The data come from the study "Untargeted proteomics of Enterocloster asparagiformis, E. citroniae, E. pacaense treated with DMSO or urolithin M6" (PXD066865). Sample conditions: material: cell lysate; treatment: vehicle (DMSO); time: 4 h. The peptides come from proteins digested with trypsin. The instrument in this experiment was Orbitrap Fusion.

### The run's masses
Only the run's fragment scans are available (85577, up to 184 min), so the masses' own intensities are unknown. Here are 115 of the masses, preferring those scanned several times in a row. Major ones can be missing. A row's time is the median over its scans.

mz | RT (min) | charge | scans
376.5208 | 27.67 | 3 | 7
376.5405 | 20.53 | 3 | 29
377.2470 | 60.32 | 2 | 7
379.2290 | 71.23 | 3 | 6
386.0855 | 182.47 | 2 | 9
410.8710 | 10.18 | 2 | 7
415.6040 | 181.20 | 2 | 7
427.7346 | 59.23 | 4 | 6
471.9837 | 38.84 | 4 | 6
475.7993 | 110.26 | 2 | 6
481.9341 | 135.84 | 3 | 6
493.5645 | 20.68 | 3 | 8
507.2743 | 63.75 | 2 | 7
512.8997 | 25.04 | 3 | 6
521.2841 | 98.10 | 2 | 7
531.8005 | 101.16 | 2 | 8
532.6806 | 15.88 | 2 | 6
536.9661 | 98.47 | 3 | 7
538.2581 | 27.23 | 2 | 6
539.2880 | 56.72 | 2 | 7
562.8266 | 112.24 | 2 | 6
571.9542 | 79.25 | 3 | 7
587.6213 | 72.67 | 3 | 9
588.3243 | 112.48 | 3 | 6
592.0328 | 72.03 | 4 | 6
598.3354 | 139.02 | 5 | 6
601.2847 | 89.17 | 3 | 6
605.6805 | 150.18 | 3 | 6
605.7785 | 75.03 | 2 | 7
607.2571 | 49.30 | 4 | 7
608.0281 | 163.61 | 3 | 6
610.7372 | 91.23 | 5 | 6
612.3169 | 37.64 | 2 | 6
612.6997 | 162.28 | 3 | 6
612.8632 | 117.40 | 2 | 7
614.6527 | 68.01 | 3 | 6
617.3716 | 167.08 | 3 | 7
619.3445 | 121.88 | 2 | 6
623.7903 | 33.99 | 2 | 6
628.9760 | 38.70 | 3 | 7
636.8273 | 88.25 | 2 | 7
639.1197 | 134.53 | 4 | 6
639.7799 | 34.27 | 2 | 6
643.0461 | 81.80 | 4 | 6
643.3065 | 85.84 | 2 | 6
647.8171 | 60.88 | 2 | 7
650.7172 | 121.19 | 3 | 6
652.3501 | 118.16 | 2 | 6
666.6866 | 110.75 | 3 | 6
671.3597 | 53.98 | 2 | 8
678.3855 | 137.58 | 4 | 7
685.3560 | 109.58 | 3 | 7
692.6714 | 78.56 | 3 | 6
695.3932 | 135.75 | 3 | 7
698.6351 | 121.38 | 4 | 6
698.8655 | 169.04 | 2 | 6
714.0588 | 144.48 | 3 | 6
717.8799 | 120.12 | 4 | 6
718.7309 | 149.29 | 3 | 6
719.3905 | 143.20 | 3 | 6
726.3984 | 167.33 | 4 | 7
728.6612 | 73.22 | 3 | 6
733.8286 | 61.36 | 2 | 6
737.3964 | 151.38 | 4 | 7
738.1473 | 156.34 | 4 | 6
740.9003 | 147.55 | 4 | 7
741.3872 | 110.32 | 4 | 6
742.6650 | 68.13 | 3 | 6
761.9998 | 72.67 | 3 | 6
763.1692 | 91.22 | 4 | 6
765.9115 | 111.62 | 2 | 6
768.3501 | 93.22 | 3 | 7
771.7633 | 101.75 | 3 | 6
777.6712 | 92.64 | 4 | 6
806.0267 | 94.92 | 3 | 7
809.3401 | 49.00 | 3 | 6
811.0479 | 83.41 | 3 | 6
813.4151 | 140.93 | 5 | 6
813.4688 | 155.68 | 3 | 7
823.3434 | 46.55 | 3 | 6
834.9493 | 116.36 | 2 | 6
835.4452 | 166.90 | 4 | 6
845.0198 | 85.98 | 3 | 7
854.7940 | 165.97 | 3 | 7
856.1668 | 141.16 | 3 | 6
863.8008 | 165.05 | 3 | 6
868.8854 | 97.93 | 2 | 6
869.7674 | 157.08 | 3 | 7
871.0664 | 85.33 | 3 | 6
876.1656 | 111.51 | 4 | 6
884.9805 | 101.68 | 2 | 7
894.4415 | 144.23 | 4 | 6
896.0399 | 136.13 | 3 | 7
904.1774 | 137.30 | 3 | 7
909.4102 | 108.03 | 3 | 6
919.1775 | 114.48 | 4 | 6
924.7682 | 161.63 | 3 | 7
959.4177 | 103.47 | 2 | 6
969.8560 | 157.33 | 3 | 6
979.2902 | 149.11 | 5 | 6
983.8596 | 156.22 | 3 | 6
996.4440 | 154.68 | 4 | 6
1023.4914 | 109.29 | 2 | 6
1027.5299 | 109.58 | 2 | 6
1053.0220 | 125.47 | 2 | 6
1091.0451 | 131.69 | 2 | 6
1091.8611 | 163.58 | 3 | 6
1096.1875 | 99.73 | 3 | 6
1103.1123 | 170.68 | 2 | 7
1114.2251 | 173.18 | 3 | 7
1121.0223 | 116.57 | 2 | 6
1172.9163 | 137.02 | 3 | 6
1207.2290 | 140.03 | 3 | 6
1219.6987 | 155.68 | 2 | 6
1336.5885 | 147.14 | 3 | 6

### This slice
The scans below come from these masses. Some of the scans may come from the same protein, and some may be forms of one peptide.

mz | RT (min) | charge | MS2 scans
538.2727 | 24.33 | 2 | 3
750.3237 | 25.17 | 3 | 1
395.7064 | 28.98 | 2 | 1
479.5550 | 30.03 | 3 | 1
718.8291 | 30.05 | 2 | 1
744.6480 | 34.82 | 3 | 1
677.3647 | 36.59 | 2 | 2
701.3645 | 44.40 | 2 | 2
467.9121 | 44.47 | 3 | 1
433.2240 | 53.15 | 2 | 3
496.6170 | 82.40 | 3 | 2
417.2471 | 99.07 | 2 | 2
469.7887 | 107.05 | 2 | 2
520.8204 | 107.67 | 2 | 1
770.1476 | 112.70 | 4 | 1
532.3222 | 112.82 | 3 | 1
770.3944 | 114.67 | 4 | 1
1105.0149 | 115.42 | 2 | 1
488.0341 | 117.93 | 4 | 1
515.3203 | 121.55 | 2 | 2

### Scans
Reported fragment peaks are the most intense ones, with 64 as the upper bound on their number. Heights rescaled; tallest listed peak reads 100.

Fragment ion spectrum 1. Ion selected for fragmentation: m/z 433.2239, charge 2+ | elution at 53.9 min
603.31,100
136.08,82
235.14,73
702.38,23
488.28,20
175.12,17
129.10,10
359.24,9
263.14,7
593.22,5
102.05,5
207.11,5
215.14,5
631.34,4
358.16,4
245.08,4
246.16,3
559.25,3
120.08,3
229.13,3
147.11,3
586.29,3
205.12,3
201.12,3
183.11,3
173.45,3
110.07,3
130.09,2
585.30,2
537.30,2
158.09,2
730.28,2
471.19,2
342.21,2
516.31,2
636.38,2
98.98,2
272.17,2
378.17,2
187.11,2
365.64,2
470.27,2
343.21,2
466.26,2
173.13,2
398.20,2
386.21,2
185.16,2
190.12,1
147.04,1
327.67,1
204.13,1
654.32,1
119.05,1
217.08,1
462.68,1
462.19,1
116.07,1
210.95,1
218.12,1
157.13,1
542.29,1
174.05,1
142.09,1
Candidate sequences:
1. YVDELAR: 99%
From: UDP-N-acetylglucosamine 1-carboxyvinyltransferase (murA, A0ABV2G5W1, Enterocloster citroniae)
Marked peaks: 102.05 imm(E) | 136.08 imm(Y) | 158.09 y1-NH3 | 175.12 y1 | 217.08 DE-CO internal | 229.13 y2-NH3 | 235.14 a2 | 245.08 DE internal | 246.16 y2 | 263.14 b2 | 342.21 y3-NH3 | 358.16 DEL internal | 359.24 y3 | 378.17 b3 | 470.27 y4-H2O | 488.28 y4 | 585.30 y5-H2O | 586.29 y5-NH3 | 603.31 y5 | 702.38 y6

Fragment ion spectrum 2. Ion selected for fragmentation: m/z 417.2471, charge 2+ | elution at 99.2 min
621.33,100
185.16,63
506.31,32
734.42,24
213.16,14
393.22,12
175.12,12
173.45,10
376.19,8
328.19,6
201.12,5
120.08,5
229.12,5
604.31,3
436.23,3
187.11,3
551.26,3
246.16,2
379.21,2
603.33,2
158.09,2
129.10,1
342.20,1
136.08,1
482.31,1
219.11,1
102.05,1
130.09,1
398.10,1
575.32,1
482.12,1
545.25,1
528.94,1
Candidate sequences:
1. VLDLFAR: 99%
From: Transcription termination factor Rho (rho, A0A3E2VT66, Enterocloster citroniae)
Marked peaks: 120.08 imm(F) | 158.09 y1-NH3 | 175.12 y1 | 185.16 a2 | 201.12 LD-CO internal | 213.16 b2 | 219.11 FA internal | 229.12 LD internal | 246.16 y2 | 328.19 b3 | 342.20 LDL internal | 376.19 y3-NH3 | 393.22 y3 | 506.31 y4 | 603.33 y5-H2O | 604.31 y5-NH3 | 621.33 y5 | 734.42 y6

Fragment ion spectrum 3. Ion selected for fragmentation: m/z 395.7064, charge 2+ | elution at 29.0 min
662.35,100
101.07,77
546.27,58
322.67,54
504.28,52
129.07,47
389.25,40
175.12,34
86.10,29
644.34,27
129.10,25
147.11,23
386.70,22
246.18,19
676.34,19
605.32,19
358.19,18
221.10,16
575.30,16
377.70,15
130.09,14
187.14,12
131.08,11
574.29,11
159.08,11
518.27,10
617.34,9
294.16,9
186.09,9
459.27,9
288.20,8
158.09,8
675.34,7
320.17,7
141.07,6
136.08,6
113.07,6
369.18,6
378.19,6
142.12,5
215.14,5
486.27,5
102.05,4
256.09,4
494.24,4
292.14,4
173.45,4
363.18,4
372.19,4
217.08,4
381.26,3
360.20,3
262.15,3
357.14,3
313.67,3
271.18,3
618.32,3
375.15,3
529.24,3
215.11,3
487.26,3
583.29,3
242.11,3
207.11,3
Candidate sequences:
1. GAGTDTIR: 99%
From: UDP-N-acetylglucosamine 1-carboxyvinyltransferase (murA, A0ABV2G5W1, Enterocloster citroniae)
Marked peaks: 86.10 imm(L/I) | 101.07 a2 | 129.07 b2 | 131.08 GT-CO internal | 141.07 GT-H2O internal | 158.09 a3 | 159.08 GT internal | 175.12 y1 | 186.09 b3 | 217.08 TD internal | 271.18 y2-NH3 | 288.20 y2 | 294.16 y5-H2O^2+ | 322.67 y6-H2O^2+ | 358.19 y7-H2O^2+ | 375.15 GTDT internal | 386.70 precursor-H2O^2+ | 389.25 y3 | 486.27 y4-H2O | 504.28 y4 | 605.32 y5 | 644.34 y6-H2O | 662.35 y6
Another precursor seems to contribute: ITDVQGR [z=2] - 215.14 b2 | 360.20 y3 | 459.27 y4 | 574.29 y5 | 675.34 y6

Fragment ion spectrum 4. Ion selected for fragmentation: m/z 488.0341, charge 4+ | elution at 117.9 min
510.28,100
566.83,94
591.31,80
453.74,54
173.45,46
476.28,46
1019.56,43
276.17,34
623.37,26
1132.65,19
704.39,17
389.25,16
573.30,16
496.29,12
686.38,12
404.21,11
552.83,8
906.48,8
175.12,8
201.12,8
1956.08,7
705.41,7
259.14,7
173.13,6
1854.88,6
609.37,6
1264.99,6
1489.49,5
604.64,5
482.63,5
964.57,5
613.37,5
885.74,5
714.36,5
Candidate sequences:
1. LVEHGRDVIILLDSITR: 99%
From: Transcription termination factor Rho (rho, A0A3E2VT66, Enterocloster citroniae)
Marked peaks: 173.13 SI-CO internal | 175.12 y1 | 201.12 SI internal | 259.14 y2-NH3 | 276.17 y2 | 389.25 y3 | 404.21 b7^2+ | 453.74 b8^2+ | 476.28 y4 | 510.28 b9^2+ | 566.83 b10^2+ | 573.30 y5-H2O | 591.31 y5 | 623.37 b11^2+ | 686.38 y6-H2O | 704.39 y6 | 906.48 b8 | 1019.56 b9 | 1132.65 b10

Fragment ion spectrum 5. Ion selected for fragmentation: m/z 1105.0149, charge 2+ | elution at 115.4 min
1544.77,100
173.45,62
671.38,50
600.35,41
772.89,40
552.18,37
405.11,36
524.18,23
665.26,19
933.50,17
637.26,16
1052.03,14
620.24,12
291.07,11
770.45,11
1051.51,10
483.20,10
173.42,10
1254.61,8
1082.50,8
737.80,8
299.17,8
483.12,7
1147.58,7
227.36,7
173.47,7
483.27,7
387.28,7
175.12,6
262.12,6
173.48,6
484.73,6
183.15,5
Candidate sequences:
1. C[+58.0055]ENFLPGENDVYVAPSQIR: 90%
From: Transcription termination factor Rho (rho, A0A3E2VT66, Enterocloster citroniae)
Marked peaks: 175.12 y1 | 262.12 NF internal | 291.07 b2 | 405.11 b3 | 524.18 a4 | 552.18 b4 | 600.35 y5 | 637.26 a5 | 665.26 b5 | 671.38 y6 | 770.45 y7 | 772.89 y14^2+ | 933.50 y8 | 1544.77 y14

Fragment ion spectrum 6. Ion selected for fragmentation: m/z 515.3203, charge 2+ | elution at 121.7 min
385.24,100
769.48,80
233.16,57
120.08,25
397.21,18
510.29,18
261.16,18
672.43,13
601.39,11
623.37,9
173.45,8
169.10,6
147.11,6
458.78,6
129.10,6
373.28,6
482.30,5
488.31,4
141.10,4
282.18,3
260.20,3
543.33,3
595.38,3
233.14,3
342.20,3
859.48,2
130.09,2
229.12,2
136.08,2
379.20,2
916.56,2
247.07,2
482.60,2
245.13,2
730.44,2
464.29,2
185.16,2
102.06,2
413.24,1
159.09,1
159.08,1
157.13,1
Candidate sequences:
1. IFPAIDILK: 99%
From: Transcription termination factor Rho (rho, A0A3E2VT66, Enterocloster citroniae)
Marked peaks: 120.08 imm(F) | 129.10 y1-H2O | 130.09 y1-NH3 | 141.10 PA-CO internal | 147.11 y1 | 169.10 PA internal | 229.12 ID internal | 233.16 a2 | 245.13 FP internal | 260.20 y2 | 261.16 b2 | 282.18 PAI internal | 342.20 IDI internal | 373.28 y3 | 385.24 y7^2+ | 397.21 PAID internal | 413.24 AIDI internal | 458.78 y8^2+ | 488.31 y4 | 510.29 PAIDI internal | 601.39 y5 | 623.37 PAIDIL internal | 672.43 y6 | 769.48 y7

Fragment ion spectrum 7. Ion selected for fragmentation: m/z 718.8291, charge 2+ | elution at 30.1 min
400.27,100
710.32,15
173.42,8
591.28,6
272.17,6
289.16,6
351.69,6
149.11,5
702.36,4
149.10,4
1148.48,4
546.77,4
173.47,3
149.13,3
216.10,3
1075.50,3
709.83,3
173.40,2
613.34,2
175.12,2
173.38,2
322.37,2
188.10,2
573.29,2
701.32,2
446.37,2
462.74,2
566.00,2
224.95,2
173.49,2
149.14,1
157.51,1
Candidate sequences:
1. NTEFQDRQENR: 99%
From: Transcription termination factor Rho (rho, A0A3E2VT66, Enterocloster citroniae)
Marked peaks: 175.12 y1 | 188.10 a2 | 216.10 b2 | 289.16 y2 | 351.69 y5^2+ | 546.77 y8^2+ | 702.36 y5 | 709.83 precursor-H2O^2+ | 710.32 precursor-NH3^2+ | 1075.50 y8-NH3 | 1148.48 b9

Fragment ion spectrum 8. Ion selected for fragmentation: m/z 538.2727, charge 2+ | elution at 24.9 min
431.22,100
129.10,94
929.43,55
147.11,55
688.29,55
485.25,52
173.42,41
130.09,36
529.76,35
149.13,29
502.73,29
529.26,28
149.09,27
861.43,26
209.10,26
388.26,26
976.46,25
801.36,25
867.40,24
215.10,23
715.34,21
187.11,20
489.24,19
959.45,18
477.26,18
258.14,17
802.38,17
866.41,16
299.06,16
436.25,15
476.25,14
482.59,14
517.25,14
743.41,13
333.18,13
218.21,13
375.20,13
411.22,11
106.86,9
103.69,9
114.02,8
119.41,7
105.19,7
Candidate sequences:
1. VDSDRDLQK: 80%
From: UDP-N-acetylglucosamine 1-carboxyvinyltransferase (murA, A0ABV2G5W1, Enterocloster citroniae), if the peptide is right
Marked peaks: 129.10 y1-H2O | 130.09 y1-NH3 | 147.11 y1 | 187.11 a2 | 215.10 b2 | 258.14 y2-NH3 | 388.26 y3 | 431.22 y7^2+ | 529.26 precursor-H2O^2+ | 529.76 precursor-NH3^2+ | 688.29 b6 | 801.36 b7 | 861.43 y7 | 929.43 b8 | 959.45 y8-NH3 | 976.46 y8

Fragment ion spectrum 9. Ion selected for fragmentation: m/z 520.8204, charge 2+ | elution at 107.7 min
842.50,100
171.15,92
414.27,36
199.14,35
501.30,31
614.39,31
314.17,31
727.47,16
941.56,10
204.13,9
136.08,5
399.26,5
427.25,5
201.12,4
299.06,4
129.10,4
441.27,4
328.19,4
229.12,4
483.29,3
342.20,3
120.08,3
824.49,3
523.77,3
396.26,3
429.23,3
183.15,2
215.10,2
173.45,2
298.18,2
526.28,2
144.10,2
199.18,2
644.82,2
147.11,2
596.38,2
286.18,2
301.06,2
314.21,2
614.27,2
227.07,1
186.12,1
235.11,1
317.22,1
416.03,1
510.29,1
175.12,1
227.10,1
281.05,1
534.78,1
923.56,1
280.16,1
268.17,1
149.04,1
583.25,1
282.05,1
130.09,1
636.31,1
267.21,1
Candidate sequences:
1. VVDLLSPIGK: 99%
From: Transcription termination factor Rho (rho, A0A3E2VT66, Enterocloster citroniae)
Marked peaks: 129.10 y1-H2O | 130.09 y1-NH3 | 147.11 y1 | 171.15 a2 | 186.12 y2-H2O | 199.14 b2 | 201.12 LS internal | 204.13 y2 | 215.10 VD internal | 229.12 DL internal | 268.17 PIG internal | 280.16 LSP-H2O internal | 286.18 a3 | 298.18 LSP internal | 314.17 b3 | 317.22 y3 | 328.19 VDL internal | 342.20 DLL internal | 396.26 y4-H2O | 399.26 a4 | 414.27 y4 | 427.25 b4 | 429.23 DLLS internal | 441.27 VDLL internal | 483.29 y5-H2O | 501.30 y5 | 596.38 y6-H2O | 614.39 y6 | 727.47 y7 | 824.49 y8-H2O | 842.50 y8 | 923.56 y9-H2O | 941.56 y9

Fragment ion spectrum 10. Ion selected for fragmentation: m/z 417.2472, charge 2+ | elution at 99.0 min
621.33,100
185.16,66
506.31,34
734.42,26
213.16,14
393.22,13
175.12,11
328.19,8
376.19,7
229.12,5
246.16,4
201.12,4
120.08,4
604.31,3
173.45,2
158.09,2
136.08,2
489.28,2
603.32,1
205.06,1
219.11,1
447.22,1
The same precursor as scan 2 and at about the same time. Shared peaks include scan 2's b2, b3, y1, y2, y3, y4, y5 and y6.
Candidate sequences:
1. VLDLFAR: 99%
From: Transcription termination factor Rho (rho, A0A3E2VT66, Enterocloster citroniae)
Marked peaks: 120.08 imm(F) | 158.09 y1-NH3 | 175.12 y1 | 185.16 a2 | 201.12 LD-CO internal | 213.16 b2 | 219.11 FA internal | 229.12 LD internal | 246.16 y2 | 328.19 b3 | 376.19 y3-NH3 | 393.22 y3 | 447.22 DLFA internal | 489.28 y4-NH3 | 506.31 y4 | 603.32 y5-H2O | 604.31 y5-NH3 | 621.33 y5 | 734.42 y6

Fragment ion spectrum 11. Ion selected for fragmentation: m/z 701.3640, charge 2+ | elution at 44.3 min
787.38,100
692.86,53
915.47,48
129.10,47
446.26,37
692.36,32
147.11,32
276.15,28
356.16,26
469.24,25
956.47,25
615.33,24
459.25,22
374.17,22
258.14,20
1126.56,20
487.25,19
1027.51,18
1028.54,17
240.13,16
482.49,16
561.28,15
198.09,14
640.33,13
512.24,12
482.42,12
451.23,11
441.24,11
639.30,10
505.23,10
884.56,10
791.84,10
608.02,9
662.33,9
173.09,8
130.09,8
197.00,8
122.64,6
Candidate sequences:
1. ATNSLKPEDAVEK: 99%
From: Transcription termination factor Rho (rho, A0A3E2VT66, Enterocloster citroniae)
Marked peaks: 129.10 y1-H2O | 130.09 y1-NH3 | 147.11 y1 | 173.09 b2 | 258.14 y2-H2O | 276.15 y2 | 356.16 b4-H2O | 374.17 b4 | 446.26 y4 | 469.24 b5-H2O | 487.25 b5 | 512.24 PEDAV internal | 561.28 y5 | 615.33 y11^2+ | 692.36 precursor-H2O^2+ | 692.86 precursor-NH3^2+ | 787.38 y7 | 915.47 y8 | 956.47 b9 | 1027.51 b10 | 1028.54 y9 | 1126.56 b11

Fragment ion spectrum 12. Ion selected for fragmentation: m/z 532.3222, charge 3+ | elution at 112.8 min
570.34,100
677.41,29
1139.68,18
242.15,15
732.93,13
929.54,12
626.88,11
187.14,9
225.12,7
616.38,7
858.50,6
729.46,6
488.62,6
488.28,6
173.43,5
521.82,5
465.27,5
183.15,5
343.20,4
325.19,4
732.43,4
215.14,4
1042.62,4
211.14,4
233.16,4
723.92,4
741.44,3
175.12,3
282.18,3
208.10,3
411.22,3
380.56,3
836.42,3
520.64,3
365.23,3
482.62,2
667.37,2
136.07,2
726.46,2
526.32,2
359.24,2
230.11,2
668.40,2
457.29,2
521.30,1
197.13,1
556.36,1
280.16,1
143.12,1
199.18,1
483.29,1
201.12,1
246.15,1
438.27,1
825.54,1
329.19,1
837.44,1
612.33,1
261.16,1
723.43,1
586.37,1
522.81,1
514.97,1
Candidate sequences:
1. LQTLPLAELKELAR: 99%
From: Transcription termination factor Rho (rho, A0A3E2VT66, Enterocloster citroniae)
Marked peaks: 175.12 y1 | 183.15 LP-CO internal | 187.14 TL-CO internal | 197.13 TL-H2O internal | 211.14 LP internal | 215.14 TL internal | 225.12 b2-NH3 | 230.11 QT internal | 242.15 b2 | 246.15 y2 | 282.18 PLA internal | 325.19 b3-H2O | 343.20 b3 | 359.24 y3 | 365.23 y6^2+ | 411.22 PLAE internal | 438.27 b4-H2O | 465.27 y8^2+ | 488.28 y4 | 521.82 y9^2+ | 526.32 precursor-H2O^3+ | 570.34 y10^2+ | 616.38 y5 | 626.88 y11^2+ | 668.40 y12-H2O^2+ | 677.41 y12^2+ | 729.46 y6 | 732.43 y13-H2O^2+ | 732.93 y13-NH3^2+ | 741.44 y13^2+ | 858.50 y7 | 929.54 y8 | 1042.62 y9 | 1139.68 y10

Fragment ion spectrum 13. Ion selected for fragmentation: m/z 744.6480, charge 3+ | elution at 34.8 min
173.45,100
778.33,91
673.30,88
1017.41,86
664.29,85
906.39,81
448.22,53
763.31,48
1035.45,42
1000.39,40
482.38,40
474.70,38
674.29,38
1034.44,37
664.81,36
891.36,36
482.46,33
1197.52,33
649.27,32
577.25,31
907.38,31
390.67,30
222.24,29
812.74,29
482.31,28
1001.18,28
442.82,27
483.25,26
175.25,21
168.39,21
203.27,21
Candidate sequences:
1. [-17.0265]-QHTGGGQNQGSYQQNSESGER: 99%
From: Transcription termination factor Rho (rho, A0A3E2VT66, Enterocloster citroniae)
Marked peaks: 448.22 y4 | 474.70 b10^2+ | 577.25 y5 | 649.27 b7 | 664.29 y6 | 763.31 b8 | 778.33 y7 | 891.36 b9 | 906.39 y8 | 1017.41 b11-H2O | 1034.44 y9 | 1035.45 y9 13C | 1197.52 y10

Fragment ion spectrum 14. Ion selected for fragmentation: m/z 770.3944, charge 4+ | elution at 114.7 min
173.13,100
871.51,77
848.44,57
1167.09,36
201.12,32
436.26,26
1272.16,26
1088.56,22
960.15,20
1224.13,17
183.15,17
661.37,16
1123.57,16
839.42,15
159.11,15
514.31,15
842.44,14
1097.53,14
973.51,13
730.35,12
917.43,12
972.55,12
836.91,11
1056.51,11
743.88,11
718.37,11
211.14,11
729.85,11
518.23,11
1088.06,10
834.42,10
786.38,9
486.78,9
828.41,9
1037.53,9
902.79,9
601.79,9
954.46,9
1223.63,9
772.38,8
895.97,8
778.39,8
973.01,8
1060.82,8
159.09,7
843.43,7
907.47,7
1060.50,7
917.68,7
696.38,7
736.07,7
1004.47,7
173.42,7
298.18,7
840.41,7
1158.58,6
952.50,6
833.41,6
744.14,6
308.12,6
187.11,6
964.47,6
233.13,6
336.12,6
Candidate sequences:
1. TVN[+0.9840]GYPLSATETRPNFEDLTPIFPNKR: 95%
From: Transcription termination factor Rho (rho, A0A3E2VT66, Enterocloster citroniae)
Marked peaks: 173.13 a2 | 183.15 PL-CO internal | 201.12 b2 | 211.14 PL internal | 298.18 PLS internal | 336.12 N[+0.9840]GY internal | 436.26 y7^2+ | 486.78 y8^2+ | 514.31 y4 | 518.23 b5-H2O | 661.37 y5 | 778.39 y20^3+ | 833.41 b8 | 848.44 y22^3+ | 871.51 y7 | 902.79 y23^3+ | 960.15 y25^3+ | 972.55 y8 | 973.01 y16^2+ | 973.51 y16^2+ 13C | 1037.53 y17^2+ | 1088.06 y18^2+ | 1088.56 y18^2+ 13C | 1123.57 y19^2+ | 1158.58 y20-NH3^2+ | 1167.09 y20^2+ | 1223.63 y21^2+ | 1224.13 y21^2+ 13C | 1272.16 y22^2+

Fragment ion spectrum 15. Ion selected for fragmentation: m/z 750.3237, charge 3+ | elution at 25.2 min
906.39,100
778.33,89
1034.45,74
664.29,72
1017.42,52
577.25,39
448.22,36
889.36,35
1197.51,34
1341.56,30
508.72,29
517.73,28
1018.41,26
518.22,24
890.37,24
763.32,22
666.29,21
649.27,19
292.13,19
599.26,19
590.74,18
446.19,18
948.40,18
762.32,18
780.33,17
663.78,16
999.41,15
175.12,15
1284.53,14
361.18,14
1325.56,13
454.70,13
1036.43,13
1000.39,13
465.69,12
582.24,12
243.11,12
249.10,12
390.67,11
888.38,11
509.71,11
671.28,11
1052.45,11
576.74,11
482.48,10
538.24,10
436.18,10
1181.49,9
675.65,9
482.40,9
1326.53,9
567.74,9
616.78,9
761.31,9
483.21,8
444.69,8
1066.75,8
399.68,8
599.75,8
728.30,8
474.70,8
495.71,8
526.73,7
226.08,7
Relative to scan 13, this peptide measures about 17.03 Da heavier. Recurring here: scan 13's y4, y5, y6, y7, y8, y9 and y10. Moved by the same mass, divided by the ion's charge: that scan's b7 to 666.29, b8 to 780.33, b10^2+ to 483.21.
Candidate sequences:
1. QHTGGGQNQGSYQQNSESGER: 99%
From: Transcription termination factor Rho (rho, A0A3E2VT66, Enterocloster citroniae)
Marked peaks: 175.12 y1 | 243.11 QN internal | 249.10 b2-NH3 | 292.13 YQ internal | 361.18 y3 | 390.67 b8^2+ | 436.18 QGSY internal | 444.69 y8-H2O^2+ | 446.19 b9-NH3^2+ | 448.22 y4 | 454.70 b9^2+ | 474.70 b10-NH3^2+ | 483.21 b10^2+ | 508.72 y9-H2O^2+ | 517.73 y9^2+ | 518.22 b11-NH3^2+ | 526.73 b11^2+ | 538.24 b6 | 577.25 y5 | 590.74 y10-NH3^2+ | 599.26 y10^2+ | 599.75 b12-NH3^2+ | 649.27 b7-NH3 | 663.78 b13-NH3^2+ | 664.29 y6 | 666.29 b7 | 671.28 y12^2+ | 761.31 y7-NH3 | 762.32 b8-H2O | 763.32 b8-NH3 | 778.33 y7 | 780.33 b8 | 888.38 y8-H2O | 889.36 y8-NH3 | 890.37 b9-H2O | 906.39 y8 | 948.40 b10-NH3 | 1017.42 y9-NH3 | 1034.45 y9 | 1052.45 b11 | 1197.51 y10 | 1284.53 y11 | 1325.56 b13-H2O | 1326.53 b13-NH3 | 1341.56 y12

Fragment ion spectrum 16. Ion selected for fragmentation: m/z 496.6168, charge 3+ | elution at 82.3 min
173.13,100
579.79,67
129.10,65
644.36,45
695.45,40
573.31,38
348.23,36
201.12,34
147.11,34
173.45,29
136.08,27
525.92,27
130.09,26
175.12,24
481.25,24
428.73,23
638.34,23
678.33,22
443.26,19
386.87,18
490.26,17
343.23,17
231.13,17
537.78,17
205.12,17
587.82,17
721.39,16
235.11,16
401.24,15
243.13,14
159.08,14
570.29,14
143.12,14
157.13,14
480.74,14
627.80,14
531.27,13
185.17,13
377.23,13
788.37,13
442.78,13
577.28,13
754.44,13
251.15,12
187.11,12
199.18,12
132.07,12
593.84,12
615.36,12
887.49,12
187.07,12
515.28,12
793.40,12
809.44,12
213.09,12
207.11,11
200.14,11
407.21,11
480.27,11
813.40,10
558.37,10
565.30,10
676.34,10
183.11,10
Candidate sequences: none found

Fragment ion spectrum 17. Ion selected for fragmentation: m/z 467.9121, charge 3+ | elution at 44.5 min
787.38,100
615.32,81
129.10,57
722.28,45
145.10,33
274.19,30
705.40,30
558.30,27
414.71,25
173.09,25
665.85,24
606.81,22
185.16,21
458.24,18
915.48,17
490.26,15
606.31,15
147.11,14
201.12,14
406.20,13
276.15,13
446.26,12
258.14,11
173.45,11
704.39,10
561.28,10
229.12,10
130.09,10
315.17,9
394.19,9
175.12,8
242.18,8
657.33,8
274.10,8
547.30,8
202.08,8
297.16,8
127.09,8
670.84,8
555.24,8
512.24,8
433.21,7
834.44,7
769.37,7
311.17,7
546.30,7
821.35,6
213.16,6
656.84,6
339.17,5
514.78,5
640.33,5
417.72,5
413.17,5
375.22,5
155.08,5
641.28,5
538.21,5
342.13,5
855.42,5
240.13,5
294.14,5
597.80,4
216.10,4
Same neutral mass as scan 11, in a different charge state and at about the same time. The peaks in common include scan 11's b2, y1, y2, y4, y7, y8 and y11^2+.
Candidate sequences:
1. ATNSLKPEDAVEK: 99%
From: Transcription termination factor Rho (rho, A0A3E2VT66, Enterocloster citroniae)
Marked peaks: 129.10 y1-H2O | 130.09 y1-NH3 | 145.10 a2 | 147.11 y1 | 155.08 b2-H2O | 173.09 b2 | 201.12 SL internal | 202.08 NS internal | 216.10 TN internal | 229.12 VE internal | 242.18 LK internal | 258.14 y2-H2O | 276.15 y2 | 297.16 NSL-H2O internal | 315.17 NSL internal | 342.13 PED internal | 375.22 y3 | 394.19 y7^2+ | 413.17 PEDA internal | 446.26 y4 | 458.24 y8^2+ | 512.24 PEDAV internal | 514.78 y9^2+ | 558.30 y10^2+ | 606.31 y11-H2O^2+ | 606.81 y11-NH3^2+ | 615.32 y11^2+ | 641.28 PEDAVE internal | 656.84 y12-H2O^2+ | 657.33 y12-NH3^2+ | 665.85 y12^2+ | 769.37 y7-H2O | 787.38 y7 | 915.48 y8

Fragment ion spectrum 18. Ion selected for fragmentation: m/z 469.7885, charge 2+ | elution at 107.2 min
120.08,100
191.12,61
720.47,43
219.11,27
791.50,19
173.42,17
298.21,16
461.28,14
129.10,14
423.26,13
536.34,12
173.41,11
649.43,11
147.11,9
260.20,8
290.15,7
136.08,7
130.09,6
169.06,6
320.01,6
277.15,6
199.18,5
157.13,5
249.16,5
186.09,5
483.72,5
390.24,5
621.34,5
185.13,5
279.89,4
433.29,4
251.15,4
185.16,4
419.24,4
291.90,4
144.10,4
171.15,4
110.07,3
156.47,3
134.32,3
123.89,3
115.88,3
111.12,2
Candidate sequences:
1. FAALLYIK: 99%
From: Transcription termination factor Rho (rho, A0A3E2VT66, Enterocloster citroniae)
Marked peaks: 120.08 imm(F) | 129.10 y1-H2O | 130.09 y1-NH3 | 136.08 imm(Y) | 147.11 y1 | 157.13 AL-CO internal | 185.13 AL internal | 191.12 a2 | 219.11 b2 | 249.16 LY-CO internal | 260.20 y2 | 277.15 LY internal | 290.15 b3 | 298.21 ALL internal | 390.24 LLY internal | 423.26 y3 | 461.28 precursor-NH3^2+ | 536.34 y4 | 649.43 y5 | 720.47 y6 | 791.50 y7

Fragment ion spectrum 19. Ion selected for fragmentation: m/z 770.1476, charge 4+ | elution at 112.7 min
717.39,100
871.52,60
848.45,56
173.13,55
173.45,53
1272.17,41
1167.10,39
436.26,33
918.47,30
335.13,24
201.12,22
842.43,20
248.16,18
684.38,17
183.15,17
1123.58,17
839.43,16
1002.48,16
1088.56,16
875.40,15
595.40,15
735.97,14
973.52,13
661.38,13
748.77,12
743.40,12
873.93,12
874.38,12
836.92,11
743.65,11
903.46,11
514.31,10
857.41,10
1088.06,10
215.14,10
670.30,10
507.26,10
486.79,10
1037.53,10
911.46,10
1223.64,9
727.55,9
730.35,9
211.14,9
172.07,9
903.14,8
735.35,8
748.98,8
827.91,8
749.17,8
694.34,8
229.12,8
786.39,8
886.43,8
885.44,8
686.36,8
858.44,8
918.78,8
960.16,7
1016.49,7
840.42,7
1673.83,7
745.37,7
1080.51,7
Compared with scan 14, this peptide measures about 0.99 Da lighter. The peaks in common include scan 14's y7^2+, y8^2+, y18^2+, y19^2+, y20^2+, y21^2+, y22^2+ and y22^3+.
Candidate sequences:
1. TVNGYPLSATETRPNFEDLTPIFPNKR: 90%
From: Transcription termination factor Rho (rho, A0A3E2VT66, Enterocloster citroniae)
Marked peaks: 173.13 a2 | 201.12 b2 | 335.13 NGY internal | 436.26 y7^2+ | 486.79 y8^2+ | 514.31 y4 | 661.38 y5 | 848.45 y22^3+ | 871.52 y7 | 885.44 b9-H2O | 886.43 b9-NH3 | 903.46 b9 | 1088.06 y18^2+ | 1088.56 y18^2+ 13C | 1123.58 y19^2+ | 1167.10 y20^2+ | 1223.64 y21^2+ | 1272.17 y22^2+

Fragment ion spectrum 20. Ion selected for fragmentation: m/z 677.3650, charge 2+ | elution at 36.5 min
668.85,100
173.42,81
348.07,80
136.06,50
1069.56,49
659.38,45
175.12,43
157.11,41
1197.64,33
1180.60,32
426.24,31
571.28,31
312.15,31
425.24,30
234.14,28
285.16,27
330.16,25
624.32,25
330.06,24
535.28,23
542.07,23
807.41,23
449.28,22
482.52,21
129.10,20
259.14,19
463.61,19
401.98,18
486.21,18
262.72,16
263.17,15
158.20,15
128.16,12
Candidate sequences:
1. RQPPAQESALTR: 85%
From: Transcription termination factor Rho (rho, A0A3E2VT66, Enterocloster citroniae)
Marked peaks: 157.11 y1-H2O | 175.12 y1 | 259.14 y2-NH3 | 285.16 b2 | 535.28 y10^2+ | 668.85 precursor-NH3^2+ | 807.41 b7 | 1069.56 y10 | 1180.60 y11-NH3 | 1197.64 y11

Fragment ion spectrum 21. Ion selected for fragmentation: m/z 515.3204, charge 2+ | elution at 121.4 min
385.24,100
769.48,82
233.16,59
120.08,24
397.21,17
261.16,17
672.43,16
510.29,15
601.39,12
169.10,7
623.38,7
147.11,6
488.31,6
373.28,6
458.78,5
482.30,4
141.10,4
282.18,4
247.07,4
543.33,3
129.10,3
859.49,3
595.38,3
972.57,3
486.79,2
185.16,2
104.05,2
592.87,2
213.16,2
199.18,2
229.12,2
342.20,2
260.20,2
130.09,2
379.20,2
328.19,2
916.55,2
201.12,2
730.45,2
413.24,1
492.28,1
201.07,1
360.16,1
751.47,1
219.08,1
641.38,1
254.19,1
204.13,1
Same precursor as scan 6 and at about the same time. The peaks in common include scan 6's y2, y3, y4, y5, y6, y7, y7^2+ and y8^2+.
Candidate sequences:
1. IFPAIDILK: 99%
From: Transcription termination factor Rho (rho, A0A3E2VT66, Enterocloster citroniae)
Marked peaks: 120.08 imm(F) | 129.10 y1-H2O | 130.09 y1-NH3 | 141.10 PA-CO internal | 147.11 y1 | 169.10 PA internal | 201.12 ID-CO internal | 229.12 ID internal | 233.16 a2 | 260.20 y2 | 261.16 b2 | 282.18 PAI internal | 342.20 IDI internal | 373.28 y3 | 385.24 y7^2+ | 397.21 PAID internal | 413.24 AIDI internal | 458.78 y8^2+ | 488.31 y4 | 510.29 PAIDI internal | 601.39 y5 | 623.38 PAIDIL internal | 672.43 y6 | 751.47 y7-H2O | 769.48 y7 | 916.55 y8
Another precursor seems to contribute: MDIVLLEDVKALGK [z=3] - 204.13 y2 | 247.07 b2 | 360.16 b3 | 730.45 y7 | 859.49 y8 | 972.57 y9

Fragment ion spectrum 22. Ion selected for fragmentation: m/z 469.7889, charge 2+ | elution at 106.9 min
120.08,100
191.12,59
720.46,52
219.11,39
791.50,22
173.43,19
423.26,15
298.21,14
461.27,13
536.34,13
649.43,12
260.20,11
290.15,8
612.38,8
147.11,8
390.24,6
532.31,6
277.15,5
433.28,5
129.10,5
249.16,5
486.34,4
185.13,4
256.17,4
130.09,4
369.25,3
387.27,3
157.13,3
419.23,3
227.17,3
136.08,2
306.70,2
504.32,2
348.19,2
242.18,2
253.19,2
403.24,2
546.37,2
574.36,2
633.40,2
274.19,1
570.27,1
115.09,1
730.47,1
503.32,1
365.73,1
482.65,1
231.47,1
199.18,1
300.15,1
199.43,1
Same precursor as scan 18 and at about the same time. The peaks in common include scan 18's b3, y1, y2, y3, y4, y5, y6 and y7.
Candidate sequences:
1. FAALLYIK: 99%
From: Transcription termination factor Rho (rho, A0A3E2VT66, Enterocloster citroniae)
Marked peaks: 120.08 imm(F) | 129.10 y1-H2O | 130.09 y1-NH3 | 136.08 imm(Y) | 147.11 y1 | 157.13 AL-CO internal | 185.13 AL internal | 191.12 a2 | 199.18 LL-CO internal | 219.11 b2 | 227.17 LL internal | 242.18 y2-H2O | 249.16 LY-CO internal | 256.17 AAL internal | 260.20 y2 | 277.15 LY internal | 290.15 b3 | 298.21 ALL internal | 369.25 AALL internal | 390.24 LLY internal | 403.24 b4 | 423.26 y3 | 461.27 precursor-NH3^2+ | 503.32 LLYI internal | 536.34 y4 | 649.43 y5 | 720.46 y6 | 791.50 y7

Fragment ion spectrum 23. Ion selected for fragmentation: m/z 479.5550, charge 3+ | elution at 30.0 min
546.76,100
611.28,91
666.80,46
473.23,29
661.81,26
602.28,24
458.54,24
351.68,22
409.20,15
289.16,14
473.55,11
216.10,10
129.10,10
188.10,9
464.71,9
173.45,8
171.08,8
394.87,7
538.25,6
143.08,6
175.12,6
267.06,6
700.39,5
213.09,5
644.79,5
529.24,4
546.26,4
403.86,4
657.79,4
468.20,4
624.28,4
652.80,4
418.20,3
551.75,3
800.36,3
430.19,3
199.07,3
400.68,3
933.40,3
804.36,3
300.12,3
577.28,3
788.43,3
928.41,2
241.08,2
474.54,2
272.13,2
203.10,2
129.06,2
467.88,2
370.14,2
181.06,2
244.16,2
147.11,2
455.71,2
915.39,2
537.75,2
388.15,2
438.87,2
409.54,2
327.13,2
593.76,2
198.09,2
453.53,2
The same neutral mass as scan 7, at another charge and at about the same time. The peaks in common include that scan's b2, y1, y2, y5^2+ and y8^2+.
Candidate sequences:
1. NTEFQDRQENR: 99%
From: Transcription termination factor Rho (rho, A0A3E2VT66, Enterocloster citroniae)
Marked peaks: 175.12 y1 | 188.10 a2 | 198.09 b2-H2O | 199.07 b2-NH3 | 216.10 b2 | 272.13 y2-NH3 | 289.16 y2 | 327.13 b3-H2O | 351.68 y5^2+ | 400.68 y6-NH3^2+ | 409.20 y6^2+ | 418.20 y3 | 464.71 y7-NH3^2+ | 473.23 y7^2+ | 473.55 precursor-H2O^3+ | 537.75 y8-H2O^2+ | 538.25 y8-NH3^2+ | 546.26 y4 | 546.76 y8^2+ | 602.28 y9-H2O^2+ | 611.28 y9^2+ | 652.80 y10-H2O^2+ | 661.81 y10^2+ | 800.36 y6-NH3 | 928.41 y7-NH3

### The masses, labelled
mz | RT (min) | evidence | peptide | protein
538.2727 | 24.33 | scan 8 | VDSDRDLQK (uncertain) | murA, if the peptide is right
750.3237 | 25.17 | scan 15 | QHTGGGQNQGSYQQNSESGER | rho
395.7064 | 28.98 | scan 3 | GAGTDTIR | murA
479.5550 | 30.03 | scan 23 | NTEFQDRQENR | rho
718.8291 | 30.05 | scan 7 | NTEFQDRQENR | rho
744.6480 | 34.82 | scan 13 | [-17.0265]-QHTGGGQNQGSYQQNSESGER | rho
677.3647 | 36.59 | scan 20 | RQPPAQESALTR | rho
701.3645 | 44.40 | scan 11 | ATNSLKPEDAVEK | rho
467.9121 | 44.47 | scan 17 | ATNSLKPEDAVEK | rho
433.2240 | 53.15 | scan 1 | YVDELAR | murA
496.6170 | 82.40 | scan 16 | no label | -
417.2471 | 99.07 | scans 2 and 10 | VLDLFAR | rho
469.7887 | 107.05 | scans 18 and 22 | FAALLYIK | rho
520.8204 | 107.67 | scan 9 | VVDLLSPIGK | rho
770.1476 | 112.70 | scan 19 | TVNGYPLSATETRPNFEDLTPIFPNKR | rho
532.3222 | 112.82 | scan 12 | LQTLPLAELKELAR | rho
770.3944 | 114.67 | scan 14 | TVN[+0.9840]GYPLSATETRPNFEDLTPIFPNKR | rho
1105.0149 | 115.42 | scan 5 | C[+58.0055]ENFLPGENDVYVAPSQIR | rho
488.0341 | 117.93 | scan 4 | LVEHGRDVIILLDSITR | rho
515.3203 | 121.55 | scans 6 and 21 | IFPAIDILK | rho

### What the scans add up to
- Scans 1 and 3: 2 peptides of UDP-N-acetylglucosamine 1-carboxyvinyltransferase (murA, A0ABV2G5W1, Enterocloster citroniae). These scans cover residues 208-215 and 334-340 of its 430 residues. Scan 8 may belong here too.
- Scans 2, 4, 5, 6, 7, 9, 10, 11, 12, 13, 14, 15, 17, 18, 19, 20, 21, 22 and 23: 12 peptides of Transcription termination factor Rho (rho, A0A3E2VT66, Enterocloster citroniae). These scans cover residues 5-18, 58-69, 102-112, 172-192, 235-253, 276-310, 326-335, 421-437, 522-530 and 554-573 of its 590 residues.